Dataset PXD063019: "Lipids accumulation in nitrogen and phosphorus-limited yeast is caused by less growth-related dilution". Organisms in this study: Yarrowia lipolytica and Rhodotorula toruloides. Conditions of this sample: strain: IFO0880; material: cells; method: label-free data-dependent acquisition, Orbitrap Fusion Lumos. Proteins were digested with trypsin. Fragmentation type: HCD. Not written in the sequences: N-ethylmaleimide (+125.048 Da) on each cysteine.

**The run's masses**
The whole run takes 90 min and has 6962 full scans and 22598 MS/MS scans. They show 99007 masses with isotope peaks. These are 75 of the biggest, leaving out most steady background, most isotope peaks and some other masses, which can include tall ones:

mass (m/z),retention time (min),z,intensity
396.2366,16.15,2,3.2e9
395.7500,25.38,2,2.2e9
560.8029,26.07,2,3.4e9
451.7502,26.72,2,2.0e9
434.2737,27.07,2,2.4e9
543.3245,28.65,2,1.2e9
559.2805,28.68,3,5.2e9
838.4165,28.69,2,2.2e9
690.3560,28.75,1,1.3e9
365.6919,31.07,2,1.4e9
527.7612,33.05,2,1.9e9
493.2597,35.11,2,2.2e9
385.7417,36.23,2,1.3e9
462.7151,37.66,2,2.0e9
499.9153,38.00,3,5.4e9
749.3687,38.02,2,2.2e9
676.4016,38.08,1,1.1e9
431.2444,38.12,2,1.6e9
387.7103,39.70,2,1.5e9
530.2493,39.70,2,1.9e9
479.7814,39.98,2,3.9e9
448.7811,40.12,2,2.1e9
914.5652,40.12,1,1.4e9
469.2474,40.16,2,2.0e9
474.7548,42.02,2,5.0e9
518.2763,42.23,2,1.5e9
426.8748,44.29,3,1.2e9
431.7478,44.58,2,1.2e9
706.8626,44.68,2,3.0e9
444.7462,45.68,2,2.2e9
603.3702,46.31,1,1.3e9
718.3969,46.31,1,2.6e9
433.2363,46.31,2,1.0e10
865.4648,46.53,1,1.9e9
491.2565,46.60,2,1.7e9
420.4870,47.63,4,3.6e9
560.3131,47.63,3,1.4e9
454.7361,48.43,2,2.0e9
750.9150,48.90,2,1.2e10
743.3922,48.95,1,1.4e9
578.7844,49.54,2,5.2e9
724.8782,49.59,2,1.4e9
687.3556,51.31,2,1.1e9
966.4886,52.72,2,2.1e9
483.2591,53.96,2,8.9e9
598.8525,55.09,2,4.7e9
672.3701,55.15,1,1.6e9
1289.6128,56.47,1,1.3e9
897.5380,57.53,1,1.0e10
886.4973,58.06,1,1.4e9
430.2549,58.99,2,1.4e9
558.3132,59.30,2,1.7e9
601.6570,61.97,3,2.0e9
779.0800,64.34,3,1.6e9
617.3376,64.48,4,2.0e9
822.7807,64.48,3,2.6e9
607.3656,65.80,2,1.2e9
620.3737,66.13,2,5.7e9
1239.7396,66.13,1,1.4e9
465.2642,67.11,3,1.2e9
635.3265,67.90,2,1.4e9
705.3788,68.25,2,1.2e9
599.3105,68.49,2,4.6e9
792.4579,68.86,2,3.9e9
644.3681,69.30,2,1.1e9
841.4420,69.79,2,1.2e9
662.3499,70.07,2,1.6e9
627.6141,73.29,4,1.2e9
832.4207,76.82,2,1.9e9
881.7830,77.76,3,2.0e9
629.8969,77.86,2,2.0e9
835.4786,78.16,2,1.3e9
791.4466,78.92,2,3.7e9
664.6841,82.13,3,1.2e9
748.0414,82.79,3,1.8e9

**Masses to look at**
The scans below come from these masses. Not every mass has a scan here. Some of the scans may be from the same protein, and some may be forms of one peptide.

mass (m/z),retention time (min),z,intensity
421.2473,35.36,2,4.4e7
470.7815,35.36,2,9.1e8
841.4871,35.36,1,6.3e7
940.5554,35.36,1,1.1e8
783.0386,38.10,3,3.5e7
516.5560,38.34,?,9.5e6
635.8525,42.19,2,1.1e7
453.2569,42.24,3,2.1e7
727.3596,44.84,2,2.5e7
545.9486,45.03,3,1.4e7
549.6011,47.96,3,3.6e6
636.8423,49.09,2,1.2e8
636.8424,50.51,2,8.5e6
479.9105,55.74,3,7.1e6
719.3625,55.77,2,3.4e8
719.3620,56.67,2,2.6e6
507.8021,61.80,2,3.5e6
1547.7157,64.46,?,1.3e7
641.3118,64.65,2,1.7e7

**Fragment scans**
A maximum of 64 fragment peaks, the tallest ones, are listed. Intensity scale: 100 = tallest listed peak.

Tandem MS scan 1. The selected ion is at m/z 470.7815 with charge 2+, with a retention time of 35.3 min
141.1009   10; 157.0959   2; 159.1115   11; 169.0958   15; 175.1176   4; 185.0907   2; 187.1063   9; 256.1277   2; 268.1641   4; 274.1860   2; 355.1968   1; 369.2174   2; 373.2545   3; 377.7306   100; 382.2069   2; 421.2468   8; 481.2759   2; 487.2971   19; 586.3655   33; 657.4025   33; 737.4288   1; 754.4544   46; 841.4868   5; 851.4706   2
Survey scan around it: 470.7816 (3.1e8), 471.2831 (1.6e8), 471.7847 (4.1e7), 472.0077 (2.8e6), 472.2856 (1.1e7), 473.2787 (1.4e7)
Labelled peaks:
ion	m/z
y1	175.1176
y2	274.1860
y3	373.2545
y4	487.2971
y5	586.3655
y6	657.4025
y7	754.4544
y7 2+	377.7306
y8	841.4868
y8 2+	421.2468
b2	187.1063
b4	355.1968
y7-NH3	737.4288
y7-NH3 2+	369.2174
b2-H2O	169.0958
a2	159.1115
int. SP-CO	157.0959
int. SP	185.0907
int. SPA	256.1277
int. PAV	268.1641
int. PAVN	382.2069
int. PAVNV	481.2759
Hits:
1. VSPAVNVVR (confidence 99%)

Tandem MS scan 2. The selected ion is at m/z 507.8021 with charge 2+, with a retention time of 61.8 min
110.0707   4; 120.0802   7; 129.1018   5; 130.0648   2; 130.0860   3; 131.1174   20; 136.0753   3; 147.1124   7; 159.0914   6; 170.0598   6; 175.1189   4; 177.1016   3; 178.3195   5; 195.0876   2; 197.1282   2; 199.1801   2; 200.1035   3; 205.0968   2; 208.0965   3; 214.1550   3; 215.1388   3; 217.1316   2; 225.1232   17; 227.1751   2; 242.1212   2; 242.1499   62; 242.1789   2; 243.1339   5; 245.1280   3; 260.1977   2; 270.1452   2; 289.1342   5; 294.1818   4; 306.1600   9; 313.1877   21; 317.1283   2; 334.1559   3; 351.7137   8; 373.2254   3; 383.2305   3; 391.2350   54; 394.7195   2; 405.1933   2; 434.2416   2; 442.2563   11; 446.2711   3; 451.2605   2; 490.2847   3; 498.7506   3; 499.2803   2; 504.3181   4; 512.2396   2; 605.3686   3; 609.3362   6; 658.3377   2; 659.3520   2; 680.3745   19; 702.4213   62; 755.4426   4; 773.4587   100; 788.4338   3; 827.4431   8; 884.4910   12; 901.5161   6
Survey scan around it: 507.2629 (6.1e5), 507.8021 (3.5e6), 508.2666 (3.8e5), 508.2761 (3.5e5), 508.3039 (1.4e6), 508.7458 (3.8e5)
Labelled peaks:
ion	m/z
y1	147.1124
y2	294.1818
y3	391.2350
y4	504.3181
y5	605.3686
y6	702.4213
y6 2+	351.7137
y7	773.4587
y8	901.5161
y8 2+	451.2605
b2	242.1499
b3	313.1877
y1-H2O	129.1018
y1-NH3	130.0860
y3-H2O	373.2254
y7-H2O	755.4426
y8-NH3	884.4910
y8-H2O 2+	442.2563
b2-NH3	225.1232
a2	214.1550
int. TI-H2O	197.1282
int. QA	200.1035
int. TI	215.1388
int. PF	245.1280
int. APT	270.1452
int. APTI	383.2305
F immonium	120.0802
Hits:
1. LQAPTIPFK (confidence 99%)
Apparently also in the isolation window: WFAYALSR, charge 2, m/z 507.26; its peaks: y1 175.1189, b2 334.1559, b3 405.1933, y4 446.2711, y5 609.3362, y6 680.3745, y7 827.4431

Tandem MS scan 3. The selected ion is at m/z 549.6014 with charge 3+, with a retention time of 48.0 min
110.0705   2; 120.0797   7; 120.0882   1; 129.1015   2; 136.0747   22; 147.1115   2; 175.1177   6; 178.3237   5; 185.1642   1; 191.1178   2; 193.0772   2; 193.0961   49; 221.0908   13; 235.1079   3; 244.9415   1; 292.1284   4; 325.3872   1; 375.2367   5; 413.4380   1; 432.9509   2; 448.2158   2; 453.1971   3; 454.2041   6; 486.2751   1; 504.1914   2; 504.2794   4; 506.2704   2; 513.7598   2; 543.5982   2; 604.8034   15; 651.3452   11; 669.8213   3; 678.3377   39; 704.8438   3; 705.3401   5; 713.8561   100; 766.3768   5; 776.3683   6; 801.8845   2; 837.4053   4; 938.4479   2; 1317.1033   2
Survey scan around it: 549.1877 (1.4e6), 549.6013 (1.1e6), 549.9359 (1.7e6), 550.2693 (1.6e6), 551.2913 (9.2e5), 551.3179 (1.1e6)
Labelled peaks:
ion	m/z
y1	175.1177
y3	375.2367
y4	504.2794
y5	651.3452
y6	766.3768
y7	837.4053
y8	938.4479
y10 2+	604.8034
y11 2+	678.3377
y12 2+	713.8561
b2	221.0908
b3	292.1284
y4-H2O	486.2751
y11-NH3 2+	669.8213
y12-H2O 2+	704.8438
y12-NH3 2+	705.3401
a2	193.0961
p-H2O 3+	543.5982
int. YA	235.1079
F immonium	120.0797
Y immonium	136.0747
Hits:
1. GYAFNRTADFETVR (confidence 99%)

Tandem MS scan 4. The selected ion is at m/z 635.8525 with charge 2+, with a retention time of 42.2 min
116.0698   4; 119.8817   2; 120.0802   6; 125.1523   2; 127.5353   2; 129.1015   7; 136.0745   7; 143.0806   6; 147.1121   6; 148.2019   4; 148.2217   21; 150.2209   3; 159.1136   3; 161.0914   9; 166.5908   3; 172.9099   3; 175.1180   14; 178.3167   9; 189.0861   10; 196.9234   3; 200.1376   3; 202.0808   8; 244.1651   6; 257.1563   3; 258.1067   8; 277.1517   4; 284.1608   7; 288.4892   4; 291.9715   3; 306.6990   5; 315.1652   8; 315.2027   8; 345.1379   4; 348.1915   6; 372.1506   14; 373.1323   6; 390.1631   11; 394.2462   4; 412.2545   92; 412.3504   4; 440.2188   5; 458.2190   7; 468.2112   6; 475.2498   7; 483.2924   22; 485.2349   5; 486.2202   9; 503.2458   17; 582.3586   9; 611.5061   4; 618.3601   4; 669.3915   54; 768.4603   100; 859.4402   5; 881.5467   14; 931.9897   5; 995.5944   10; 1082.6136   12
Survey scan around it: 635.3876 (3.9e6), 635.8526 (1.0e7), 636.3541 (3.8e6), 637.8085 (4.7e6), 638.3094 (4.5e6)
Labelled peaks:
ion	m/z
y1	147.1121
y3	315.2027
y4	412.2545
y5	483.2924
y6	582.3586
y7	669.3915
y8	768.4603
y9	881.5467
y10	995.5944
y11	1082.6136
b2	189.0861
b4	390.1631
b5	503.2458
b9	859.4402
y1-H2O	129.1015
y2-H2O	200.1376
y4-H2O	394.2462
b3-H2O	258.1067
b4-H2O	372.1506
b4-NH3	373.1323
b5-H2O	485.2349
b5-NH3	486.2202
a2	161.0914
a5	475.2498
int. SN	202.0808
int. SNI	315.1652
Hits:
1. STSNIVSVAPPAK (confidence 99%)

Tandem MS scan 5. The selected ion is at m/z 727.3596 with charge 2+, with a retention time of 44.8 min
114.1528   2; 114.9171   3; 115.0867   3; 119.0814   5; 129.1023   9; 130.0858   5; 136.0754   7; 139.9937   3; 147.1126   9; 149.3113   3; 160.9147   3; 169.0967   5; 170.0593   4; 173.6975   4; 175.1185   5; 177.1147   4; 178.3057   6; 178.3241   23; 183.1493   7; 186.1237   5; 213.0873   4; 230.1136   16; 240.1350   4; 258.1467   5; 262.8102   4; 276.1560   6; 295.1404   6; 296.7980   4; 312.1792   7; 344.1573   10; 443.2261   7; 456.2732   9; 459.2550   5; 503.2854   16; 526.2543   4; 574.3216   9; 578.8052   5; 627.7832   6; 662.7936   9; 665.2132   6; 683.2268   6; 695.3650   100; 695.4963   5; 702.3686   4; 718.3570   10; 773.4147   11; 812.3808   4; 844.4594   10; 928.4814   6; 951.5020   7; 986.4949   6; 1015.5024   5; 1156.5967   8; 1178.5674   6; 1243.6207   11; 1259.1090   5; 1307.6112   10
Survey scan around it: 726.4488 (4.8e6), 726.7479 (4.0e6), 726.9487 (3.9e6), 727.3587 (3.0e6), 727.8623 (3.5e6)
Labelled peaks:
ion	m/z
y1	147.1126
y2	276.1560
y4	526.2543
b3	456.2732
b7	928.4814
b8	1015.5024
b9	1178.5674
b10	1307.6112
y1-H2O	129.1023
y1-NH3	130.0858
y2-H2O	258.1467
b8-CH4SO	951.5020
b10-CH4SO	1243.6207
p-CH4SO 2+	695.3650
p-H2O 2+	718.3570
Y immonium	136.0754
Hits:
1. RWLPVM[Oxidation]ESYEK (confidence 99%)

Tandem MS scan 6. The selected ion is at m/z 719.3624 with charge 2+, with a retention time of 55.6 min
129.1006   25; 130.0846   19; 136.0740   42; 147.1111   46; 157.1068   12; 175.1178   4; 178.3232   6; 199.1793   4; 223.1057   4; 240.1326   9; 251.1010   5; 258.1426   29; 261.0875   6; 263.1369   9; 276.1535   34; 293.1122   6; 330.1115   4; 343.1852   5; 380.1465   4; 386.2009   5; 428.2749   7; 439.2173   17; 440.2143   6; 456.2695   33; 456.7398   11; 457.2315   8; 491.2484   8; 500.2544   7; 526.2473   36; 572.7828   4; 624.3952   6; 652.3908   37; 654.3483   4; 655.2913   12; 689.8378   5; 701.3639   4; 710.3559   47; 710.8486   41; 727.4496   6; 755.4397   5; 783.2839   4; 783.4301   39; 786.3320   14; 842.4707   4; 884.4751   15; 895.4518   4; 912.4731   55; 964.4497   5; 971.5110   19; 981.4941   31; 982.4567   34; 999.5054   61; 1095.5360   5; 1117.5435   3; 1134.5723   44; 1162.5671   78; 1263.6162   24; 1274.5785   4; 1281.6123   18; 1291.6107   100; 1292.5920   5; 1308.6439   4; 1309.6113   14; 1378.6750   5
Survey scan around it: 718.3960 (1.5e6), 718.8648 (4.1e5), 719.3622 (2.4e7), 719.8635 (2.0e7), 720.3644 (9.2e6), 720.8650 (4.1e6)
Relative to scan 5, the neutral mass is about 15.99 Da lighter. Recurring here: scan 5's b3, y1, y2 and y4. Moved by the same mass: scan 5's b7 to 912.4731, b8 to 999.5054, b9 to 1162.5671, b10 to 1291.6107.
Labelled peaks:
ion	m/z
y1	147.1111
y2	276.1535
y3	439.2173
y4	526.2473
y5	655.2913
y6	786.3320
y8	982.4567
y9	1095.5360
y10	1281.6123
b2	343.1852
b3	456.2695
b5	652.3908
b6	783.4301
b7	912.4731
b7 2+	456.7398
b8	999.5054
b8 2+	500.2544
b9	1162.5671
b10	1291.6107
y1-H2O	129.1006
y1-NH3	130.0846
y2-H2O	258.1426
y8-H2O	964.4497
b7-NH3	895.4518
b8-H2O	981.4941
b8-H2O 2+	491.2484
b9-H2O 2+	572.7828
b10-NH3	1274.5785
a3	428.2749
a5	624.3952
a6	755.4397
a7	884.4751
a8	971.5110
a9	1134.5723
a10	1263.6162
p-H2O 2+	710.3559
p-NH3 2+	710.8486
int. SY-CO	223.1057
int. SY	251.1010
int. ME	261.0875
int. YE	293.1122
int. ESY	380.1465
Y immonium	136.0740
Hits:
1. RWLPVMESYEK (confidence 99%)

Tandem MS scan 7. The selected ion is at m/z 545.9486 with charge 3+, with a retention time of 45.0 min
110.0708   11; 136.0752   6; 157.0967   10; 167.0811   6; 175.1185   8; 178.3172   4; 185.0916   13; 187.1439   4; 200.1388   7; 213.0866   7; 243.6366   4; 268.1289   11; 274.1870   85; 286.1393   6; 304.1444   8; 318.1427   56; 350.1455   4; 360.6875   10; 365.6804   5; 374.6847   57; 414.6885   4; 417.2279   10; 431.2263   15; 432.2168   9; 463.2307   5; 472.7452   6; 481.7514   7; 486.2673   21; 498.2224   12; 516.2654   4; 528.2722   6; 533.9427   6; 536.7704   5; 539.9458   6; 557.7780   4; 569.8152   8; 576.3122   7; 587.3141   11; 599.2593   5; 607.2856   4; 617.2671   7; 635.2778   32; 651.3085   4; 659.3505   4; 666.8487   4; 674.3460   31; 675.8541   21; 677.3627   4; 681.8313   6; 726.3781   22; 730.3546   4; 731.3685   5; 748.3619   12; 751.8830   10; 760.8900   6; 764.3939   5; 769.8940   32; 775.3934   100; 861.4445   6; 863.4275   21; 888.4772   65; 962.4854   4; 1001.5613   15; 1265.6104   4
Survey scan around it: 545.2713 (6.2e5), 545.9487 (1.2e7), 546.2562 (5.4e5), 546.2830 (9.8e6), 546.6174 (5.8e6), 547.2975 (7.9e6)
Labelled peaks:
ion	m/z
y1	175.1185
y2	274.1870
y4	486.2673
y4 2+	243.6366
y5	587.3141
y6	674.3460
y7	775.3934
y8	888.4772
y9	1001.5613
y10 2+	569.8152
y12 2+	675.8541
y13 2+	726.3781
y14 2+	769.8940
b2	185.0916
b3	286.1393
b5	498.2224
b6	635.2778
b6 2+	318.1427
b7	748.3619
b7 2+	374.6847
b8	861.4445
b8 2+	431.2263
b9	962.4854
b9 2+	481.7514
b13 2+	681.8313
b14 2+	731.3685
y12-H2O 2+	666.8487
y14-H2O 2+	760.8900
b2-H2O	167.0811
b3-H2O	268.1289
b6-H2O	617.2671
b7-H2O	730.3546
b7-H2O 2+	365.6804
b9-H2O 2+	472.7452
b10-H2O 2+	516.2654
a2	157.0967
a6	607.2856
p-H2O 3+	539.9458
int. PD	213.0866
int. PDH	350.1455
int. PDHL	463.2307
int. PDHLI	576.3122
int. PDHLIT	677.3627
H immonium	110.0708
Hits:
1. PSTPDHLITSTPDVR (confidence 90%)

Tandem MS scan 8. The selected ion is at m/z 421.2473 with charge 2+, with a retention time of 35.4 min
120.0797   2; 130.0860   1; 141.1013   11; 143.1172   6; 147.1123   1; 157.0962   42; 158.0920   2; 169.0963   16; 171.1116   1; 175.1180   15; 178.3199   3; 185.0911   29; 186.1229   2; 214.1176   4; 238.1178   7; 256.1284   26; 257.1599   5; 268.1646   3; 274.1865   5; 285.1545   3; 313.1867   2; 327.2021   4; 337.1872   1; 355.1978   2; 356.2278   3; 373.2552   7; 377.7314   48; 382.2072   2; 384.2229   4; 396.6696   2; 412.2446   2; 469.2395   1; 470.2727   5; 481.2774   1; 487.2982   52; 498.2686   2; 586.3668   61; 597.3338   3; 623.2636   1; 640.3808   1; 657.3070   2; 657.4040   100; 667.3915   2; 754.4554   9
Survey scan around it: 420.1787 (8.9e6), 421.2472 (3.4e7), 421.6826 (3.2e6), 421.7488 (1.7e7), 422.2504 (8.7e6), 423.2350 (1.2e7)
Compared with scan 1, this peptide measures about 99.07 Da lighter. The two peak together, so the shorter may have broken off the longer in the ion source. Shared peaks include scan 1's y1, y2, y3, y4, y5, y6, y7 and y7 2+. Shifted by that mass: scan 1's b4 to 256.1284 (b3 here).
Labelled peaks:
ion	m/z
y1	175.1180
y2	274.1865
y3	373.2552
y4	487.2982
y5	586.3668
y6	657.4040
y7	754.4554
y7 2+	377.7314
b2	185.0911
b3	256.1284
b4	355.1978
b5	469.2395
y1-NH3	158.0920
y2-NH3	257.1599
y3-NH3	356.2278
y4-NH3	470.2727
y6-NH3	640.3808
b3-H2O	238.1178
b4-H2O	337.1872
a2	157.0962
a4	327.2021
p-H2O 2+	412.2446
int. PA-CO	141.1013
int. AV-CO	143.1172
int. PA	169.0963
int. AV	171.1116
int. VN-CO	186.1229
int. VN	214.1176
int. PAV	268.1646
int. AVN	285.1545
int. VNV	313.1867
int. PAVN	382.2072
int. AVNV	384.2229
int. PAVNV	481.2774
Hits:
1. SPAVNVVR (confidence 99%)

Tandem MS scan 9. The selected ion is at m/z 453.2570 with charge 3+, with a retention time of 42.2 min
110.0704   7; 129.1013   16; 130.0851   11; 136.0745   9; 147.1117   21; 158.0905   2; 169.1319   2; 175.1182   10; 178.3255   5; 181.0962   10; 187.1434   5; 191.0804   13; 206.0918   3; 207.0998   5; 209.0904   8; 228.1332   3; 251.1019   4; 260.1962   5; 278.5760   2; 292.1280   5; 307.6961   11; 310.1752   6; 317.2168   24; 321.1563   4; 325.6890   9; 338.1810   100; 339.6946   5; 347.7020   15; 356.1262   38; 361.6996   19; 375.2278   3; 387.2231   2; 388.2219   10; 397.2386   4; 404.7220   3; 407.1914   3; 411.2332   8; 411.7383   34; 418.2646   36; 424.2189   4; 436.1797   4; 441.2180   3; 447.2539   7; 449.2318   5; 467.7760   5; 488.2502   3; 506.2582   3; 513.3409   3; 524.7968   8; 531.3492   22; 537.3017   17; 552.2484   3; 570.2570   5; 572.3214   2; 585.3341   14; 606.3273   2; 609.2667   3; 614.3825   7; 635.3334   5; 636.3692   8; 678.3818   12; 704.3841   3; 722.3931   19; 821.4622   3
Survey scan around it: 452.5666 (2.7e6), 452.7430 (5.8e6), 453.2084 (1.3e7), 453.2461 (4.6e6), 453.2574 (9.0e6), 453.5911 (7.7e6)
Labelled peaks:
ion	m/z
y1	147.1117
y2	310.1752
y3	424.2189
y4	537.3017
y5	636.3692
y9 2+	572.3214
b5	585.3341
b6	722.3931
b6 2+	361.6996
b7	821.4622
b7 2+	411.2332
b8 2+	467.7760
b9 2+	524.7968
b10 2+	606.3273
y1-H2O	129.1013
y1-NH3	130.0851
y3-NH3	407.1914
b6-H2O	704.3841
a2	187.1434
p-H2O 3+	447.2539
H immonium	110.0704
Y immonium	136.0745
Hits:
1. TLRVDHVLNYK (confidence 99%)

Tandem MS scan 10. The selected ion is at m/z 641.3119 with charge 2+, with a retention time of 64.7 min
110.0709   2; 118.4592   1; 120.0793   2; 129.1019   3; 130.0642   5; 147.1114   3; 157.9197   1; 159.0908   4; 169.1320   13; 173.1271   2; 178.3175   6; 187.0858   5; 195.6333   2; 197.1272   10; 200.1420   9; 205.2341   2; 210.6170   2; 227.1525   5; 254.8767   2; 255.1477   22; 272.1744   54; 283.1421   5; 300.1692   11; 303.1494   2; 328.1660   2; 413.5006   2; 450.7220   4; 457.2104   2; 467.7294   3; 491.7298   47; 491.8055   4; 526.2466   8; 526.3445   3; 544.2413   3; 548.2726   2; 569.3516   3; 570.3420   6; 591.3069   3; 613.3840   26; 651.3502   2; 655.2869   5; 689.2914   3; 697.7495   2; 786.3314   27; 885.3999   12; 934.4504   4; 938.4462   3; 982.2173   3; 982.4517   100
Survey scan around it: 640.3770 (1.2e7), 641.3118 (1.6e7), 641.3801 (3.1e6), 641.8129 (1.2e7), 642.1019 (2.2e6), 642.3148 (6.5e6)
Compared with scan 6, the neutral mass is about 156.10 Da lighter. Shared peaks include scan 6's y1, y4, y5, y6 and y8. Moved by the same mass: scan 6's b3 to 300.1692 (b2 here).
Labelled peaks:
ion	m/z
y1	147.1114
y4	526.2466
y5	655.2869
y6	786.3314
y7	885.3999
y8	982.4517
y8 2+	491.7298
y9 2+	548.2726
b2	300.1692
y1-H2O	129.1019
a2	272.1744
int. PV-CO	169.1320
int. PV	197.1272
int. PVM	328.1660
int. PVME	457.2104
int. PVMES	544.2413
W immonium	159.0908
Hits:
1. WLPVMESYEK (confidence 99%)

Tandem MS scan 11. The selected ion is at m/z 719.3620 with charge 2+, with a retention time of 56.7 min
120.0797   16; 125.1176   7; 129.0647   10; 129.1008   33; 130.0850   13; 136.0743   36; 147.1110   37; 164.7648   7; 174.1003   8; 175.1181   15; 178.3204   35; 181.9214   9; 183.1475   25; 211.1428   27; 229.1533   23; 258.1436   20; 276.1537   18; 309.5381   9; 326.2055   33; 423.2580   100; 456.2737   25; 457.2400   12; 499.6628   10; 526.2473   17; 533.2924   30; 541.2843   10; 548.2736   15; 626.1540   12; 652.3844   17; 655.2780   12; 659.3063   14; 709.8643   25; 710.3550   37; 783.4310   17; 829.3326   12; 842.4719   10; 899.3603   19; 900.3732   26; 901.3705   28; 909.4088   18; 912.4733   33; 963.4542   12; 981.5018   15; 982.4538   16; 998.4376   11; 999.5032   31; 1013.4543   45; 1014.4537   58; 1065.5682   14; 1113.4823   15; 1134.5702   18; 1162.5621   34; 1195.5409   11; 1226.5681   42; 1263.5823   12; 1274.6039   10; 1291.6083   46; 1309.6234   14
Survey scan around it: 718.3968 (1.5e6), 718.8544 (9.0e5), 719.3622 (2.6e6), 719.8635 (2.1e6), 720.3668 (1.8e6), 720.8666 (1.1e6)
Same precursor as scan 6. Recurring here: scan 6's b7, b8, b9, b10, y1, y2, y4 and y8.
Labelled peaks:
ion	m/z
y1	147.1110
y2	276.1537
y4	526.2473
y8	982.4538
y9 2+	548.2736
b3	456.2737
b5	652.3844
b6	783.4310
b7	912.4733
b8	999.5032
b9	1162.5621
b10	1291.6083
y1-H2O	129.1008
y1-NH3	130.0850
y2-H2O	258.1436
b8-H2O	981.5018
a9	1134.5702
p-H2O 2+	710.3550
Y immonium	136.0743
Hits:
1. RWLPVMESYEK (confidence 99%)

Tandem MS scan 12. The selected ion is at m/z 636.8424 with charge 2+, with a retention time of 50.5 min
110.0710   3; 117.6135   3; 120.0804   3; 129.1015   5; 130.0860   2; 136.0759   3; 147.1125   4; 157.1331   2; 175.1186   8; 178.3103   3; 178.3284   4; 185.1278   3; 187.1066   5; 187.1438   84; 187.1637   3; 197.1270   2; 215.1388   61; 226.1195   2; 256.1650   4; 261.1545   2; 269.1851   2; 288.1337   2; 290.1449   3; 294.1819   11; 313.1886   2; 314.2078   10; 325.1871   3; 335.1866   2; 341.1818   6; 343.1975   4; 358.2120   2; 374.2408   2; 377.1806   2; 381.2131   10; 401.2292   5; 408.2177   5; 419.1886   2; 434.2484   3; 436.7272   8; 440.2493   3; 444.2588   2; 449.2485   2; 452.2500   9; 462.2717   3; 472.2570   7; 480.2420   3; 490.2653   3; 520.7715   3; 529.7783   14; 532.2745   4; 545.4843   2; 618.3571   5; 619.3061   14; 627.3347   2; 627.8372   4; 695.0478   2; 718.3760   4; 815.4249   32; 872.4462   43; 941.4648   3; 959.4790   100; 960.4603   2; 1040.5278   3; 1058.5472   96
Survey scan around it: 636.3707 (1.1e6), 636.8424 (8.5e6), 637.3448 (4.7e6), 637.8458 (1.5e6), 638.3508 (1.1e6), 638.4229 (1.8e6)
Labelled peaks:
ion	m/z
y1	175.1186
y2	290.1449
y3	419.1886
y4	532.2745
y5	619.3061
y6	718.3760
y7	815.4249
y7 2+	408.2177
y8	872.4462
y8 2+	436.7272
y9	959.4790
y9 2+	480.2420
y10	1058.5472
y10 2+	529.7783
b2	215.1388
b3	314.2078
y9-H2O	941.4648
y10-H2O	1040.5278
y10-H2O 2+	520.7715
b2-H2O	197.1270
b5-H2O	440.2493
a2	187.1438
p-H2O 2+	627.8372
int. VS	187.1066
int. VSGP	341.1818
Hits:
1. TIVSGPVSLEDR (confidence 99%)

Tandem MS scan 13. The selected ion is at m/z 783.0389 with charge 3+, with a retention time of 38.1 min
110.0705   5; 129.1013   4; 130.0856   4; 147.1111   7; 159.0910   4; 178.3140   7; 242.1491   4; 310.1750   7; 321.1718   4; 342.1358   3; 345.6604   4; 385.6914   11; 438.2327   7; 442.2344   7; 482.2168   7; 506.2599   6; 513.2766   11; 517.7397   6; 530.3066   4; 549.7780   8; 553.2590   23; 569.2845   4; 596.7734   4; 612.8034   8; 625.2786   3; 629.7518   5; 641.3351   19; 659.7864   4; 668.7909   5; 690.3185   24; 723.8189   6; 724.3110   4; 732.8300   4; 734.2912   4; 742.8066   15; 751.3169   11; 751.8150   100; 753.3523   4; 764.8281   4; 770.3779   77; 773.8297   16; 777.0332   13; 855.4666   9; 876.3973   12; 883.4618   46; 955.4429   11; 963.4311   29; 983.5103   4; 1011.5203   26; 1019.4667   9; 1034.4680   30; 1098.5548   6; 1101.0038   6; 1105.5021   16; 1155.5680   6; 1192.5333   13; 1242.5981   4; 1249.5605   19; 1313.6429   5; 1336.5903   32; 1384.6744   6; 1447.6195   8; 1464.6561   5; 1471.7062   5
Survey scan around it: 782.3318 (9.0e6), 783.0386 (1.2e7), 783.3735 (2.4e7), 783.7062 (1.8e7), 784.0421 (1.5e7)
Labelled peaks:
ion	m/z
y1	147.1111
y2	310.1750
y3	438.2327
y4	553.2590
y5	690.3185
y5 2+	345.6604
y6	876.3973
y7	963.4311
y7 2+	482.2168
y8	1034.4680
y8 2+	517.7397
y9	1105.5021
y10	1192.5333
y10 2+	596.7734
y11	1249.5605
y11 2+	625.2786
y12	1336.5903
y12 2+	668.7909
y13	1464.6561
y13 2+	732.8300
b4	513.2766
b5	641.3351
b5 2+	321.1718
b6	770.3779
b6 2+	385.6914
b7	883.4618
b7 2+	442.2344
b8	1011.5203
b8 2+	506.2599
b9	1098.5548
b9 2+	549.7780
b10	1155.5680
b11	1242.5981
b12	1313.6429
b13	1384.6744
b14	1471.7062
b17 2+	955.4429
b18 2+	1019.4667
b19 2+	1101.0038
y1-H2O	129.1013
y1-NH3	130.0856
y12-H2O 2+	659.7864
y13-NH3	1447.6195
y13-H2O 2+	723.8189
y13-NH3 2+	724.3110
b6-NH3	753.3523
b10-H2O 2+	569.2845
b11-H2O 2+	612.8034
a7	855.4666
p-H2O 3+	777.0332
int. LQ	242.1491
H immonium	110.0705
W immonium	159.0910
Hits:
1. RINEQELQSGSAASWHDQYK (confidence 99%)

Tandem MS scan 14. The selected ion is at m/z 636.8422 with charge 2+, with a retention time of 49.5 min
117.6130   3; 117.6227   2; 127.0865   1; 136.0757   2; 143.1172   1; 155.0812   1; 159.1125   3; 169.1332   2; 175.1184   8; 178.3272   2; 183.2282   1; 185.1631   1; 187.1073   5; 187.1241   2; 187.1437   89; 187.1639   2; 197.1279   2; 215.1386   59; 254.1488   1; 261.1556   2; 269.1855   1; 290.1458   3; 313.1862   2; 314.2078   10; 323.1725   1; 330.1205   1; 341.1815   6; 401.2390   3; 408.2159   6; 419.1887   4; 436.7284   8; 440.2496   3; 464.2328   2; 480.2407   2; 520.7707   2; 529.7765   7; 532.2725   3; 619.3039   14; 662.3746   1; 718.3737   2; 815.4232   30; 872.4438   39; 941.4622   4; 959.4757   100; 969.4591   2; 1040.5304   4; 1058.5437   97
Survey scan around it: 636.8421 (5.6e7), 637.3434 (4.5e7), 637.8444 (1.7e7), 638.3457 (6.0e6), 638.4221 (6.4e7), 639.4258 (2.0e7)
The same precursor as scan 12. The peaks in common include scan 12's y7, y7 2+, y8, y8 2+, y9, y9 2+, y10 and y10 2+.
Labelled peaks:
ion	m/z
y1	175.1184
y2	290.1458
y3	419.1887
y4	532.2725
y5	619.3039
y6	718.3737
y7	815.4232
y7 2+	408.2159
y8	872.4438
y8 2+	436.7284
y9	959.4757
y9 2+	480.2407
y10	1058.5437
y10 2+	529.7765
b2	215.1386
b3	314.2078
b4	401.2390
y9-H2O	941.4622
y10-H2O	1040.5304
y10-H2O 2+	520.7707
b2-H2O	197.1279
b5-H2O	440.2496
a2	187.1437
int. GP-CO	127.0865
int. GP	155.0812
int. VS-CO	159.1125
int. VS	187.1073
int. GPV	254.1488
int. VSGP	341.1815
Hits:
1. TIVSGPVSLEDR (confidence 99%)

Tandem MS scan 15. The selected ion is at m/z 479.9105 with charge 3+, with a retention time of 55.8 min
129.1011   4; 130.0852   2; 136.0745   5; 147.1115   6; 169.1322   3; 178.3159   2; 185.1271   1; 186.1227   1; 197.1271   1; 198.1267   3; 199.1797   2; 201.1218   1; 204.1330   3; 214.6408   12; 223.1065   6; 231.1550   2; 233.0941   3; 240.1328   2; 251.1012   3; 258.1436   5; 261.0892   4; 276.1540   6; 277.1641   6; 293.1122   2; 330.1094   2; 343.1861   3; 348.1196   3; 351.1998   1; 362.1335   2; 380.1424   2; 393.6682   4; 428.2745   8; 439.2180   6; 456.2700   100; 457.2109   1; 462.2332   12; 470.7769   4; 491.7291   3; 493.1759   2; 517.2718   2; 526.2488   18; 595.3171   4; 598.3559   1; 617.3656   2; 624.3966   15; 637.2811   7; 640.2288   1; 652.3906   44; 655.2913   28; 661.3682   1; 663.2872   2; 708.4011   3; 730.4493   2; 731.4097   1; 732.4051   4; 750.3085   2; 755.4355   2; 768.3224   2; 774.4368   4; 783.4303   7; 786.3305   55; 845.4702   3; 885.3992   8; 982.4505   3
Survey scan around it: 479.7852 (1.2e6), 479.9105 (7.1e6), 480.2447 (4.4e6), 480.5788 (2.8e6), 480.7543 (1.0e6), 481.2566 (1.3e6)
Same neutral mass as scan 11, at another charge. Recurring here: scan 11's b3, b5, b6, y1, y2, y4 and y8.
Labelled peaks:
ion	m/z
y1	147.1115
y2	276.1540
y3	439.2180
y4	526.2488
y5	655.2913
y6	786.3305
y6 2+	393.6682
y7	885.3992
y8	982.4505
y8 2+	491.7291
b2	343.1861
b3	456.2700
b4 2+	277.1641
b5	652.3906
b6	783.4303
y1-H2O	129.1011
y1-NH3	130.0852
y2-H2O	258.1436
y5-H2O	637.2811
y6-H2O	768.3224
a3	428.2745
a5	624.3966
a6	755.4355
int. PV-CO	169.1322
int. PV	197.1271
int. SY-CO	223.1065
int. ME-CO	233.0941
int. SY	251.1012
int. ME	261.0892
int. YE	293.1122
int. MES-H2O	330.1094
int. MES	348.1196
int. ESY-H2O	362.1335
int. ESY	380.1424
int. PVME	457.2109
Y immonium	136.0745
Hits:
1. RWLPVMESYEK (confidence 99%)

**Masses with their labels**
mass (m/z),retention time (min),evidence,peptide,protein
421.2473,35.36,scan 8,SPAVNVVR,"ATP synthase F(0) complex subunit e, mitochondrial (A0A511K8S9)"
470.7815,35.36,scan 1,VSPAVNVVR,"ATP synthase F(0) complex subunit e, mitochondrial (A0A511K8S9)"
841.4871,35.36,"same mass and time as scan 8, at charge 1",SPAVNVVR,"ATP synthase F(0) complex subunit e, mitochondrial (A0A511K8S9)"
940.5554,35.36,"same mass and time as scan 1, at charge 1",VSPAVNVVR,"ATP synthase F(0) complex subunit e, mitochondrial (A0A511K8S9)"
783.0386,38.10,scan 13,RINEQELQSGSAASWHDQYK,RNA-binding protein Cwf29 (A0A2T0AD93)
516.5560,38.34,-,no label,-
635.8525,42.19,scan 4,STSNIVSVAPPAK,BY PROTMAP: gi|472586035|gb|EMS23577.1| nuclear GTP-binding protein [Rhodosporidium toruloides NP11] gi|647395562|emb|CDR37075.1| RHTO0S02e10440g1_1 [Rhodosporidium toruloides] (A0A0K3C720)
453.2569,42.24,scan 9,TLRVDHVLNYK,RNA-binding protein Cwf29 (A0A2T0AD93)
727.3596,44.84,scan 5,RWLPVM[Oxidation]ESYEK,alanine--glyoxylate transaminase (A0A0K3C4I8)
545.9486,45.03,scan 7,PSTPDHLITSTPDVR,-
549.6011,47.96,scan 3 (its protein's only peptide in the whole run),GYAFNRTADFETVR,Actin-related protein 2 (A0A0K3CMH8) (rests on one peptide)
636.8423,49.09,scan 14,TIVSGPVSLEDR,alanine--glyoxylate transaminase (A0A0K3C4I8)
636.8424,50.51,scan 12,TIVSGPVSLEDR,alanine--glyoxylate transaminase (A0A0K3C4I8)
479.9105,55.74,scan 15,RWLPVMESYEK,alanine--glyoxylate transaminase (A0A0K3C4I8)
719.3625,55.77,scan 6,RWLPVMESYEK,alanine--glyoxylate transaminase (A0A0K3C4I8)
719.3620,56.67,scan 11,RWLPVMESYEK,alanine--glyoxylate transaminase (A0A0K3C4I8)
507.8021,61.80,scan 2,LQAPTIPFK,BY PROTMAP: gi|472586035|gb|EMS23577.1| nuclear GTP-binding protein [Rhodosporidium toruloides NP11] gi|647395562|emb|CDR37075.1| RHTO0S02e10440g1_1 [Rhodosporidium toruloides] (A0A0K3C720)
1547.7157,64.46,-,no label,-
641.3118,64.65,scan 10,WLPVMESYEK,alanine--glyoxylate transaminase (A0A0K3C4I8)

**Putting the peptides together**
- Scans 1 and 8: 2 peptides of ATP synthase F(0) complex subunit e, mitochondrial (Rt10032_c02g0764, A0A511K8S9). These scans cover residues 2-10 of its 124 residues.
- Scans 2 and 4: 2 peptides of BY PROTMAP: gi|472586035|gb|EMS23577.1| nuclear GTP-binding protein [Rhodosporidium toruloides NP11] gi|647395562|emb|CDR37075.1| RHTO0S02e10440g1_1 [Rhodosporidium toruloides] (FGENESH: predicted gene_1.121, A0A0K3C720). These scans cover residues 206-214 and 575-587 of its 727 residues.
- Scans 5, 6, 10, 11, 12, 14 and 15: 3 peptides of alanine--glyoxylate transaminase (FGENESH: predicted gene_1.400, A0A0K3C4I8). These scans cover residues 240-250 and 273-284 of its 401 residues.
- Scans 9 and 13: 2 peptides of RNA-binding protein Cwf29 (AAT19DRAFT_13000, A0A2T0AD93). These scans cover residues 9-28 and 101-111 of its 307 residues.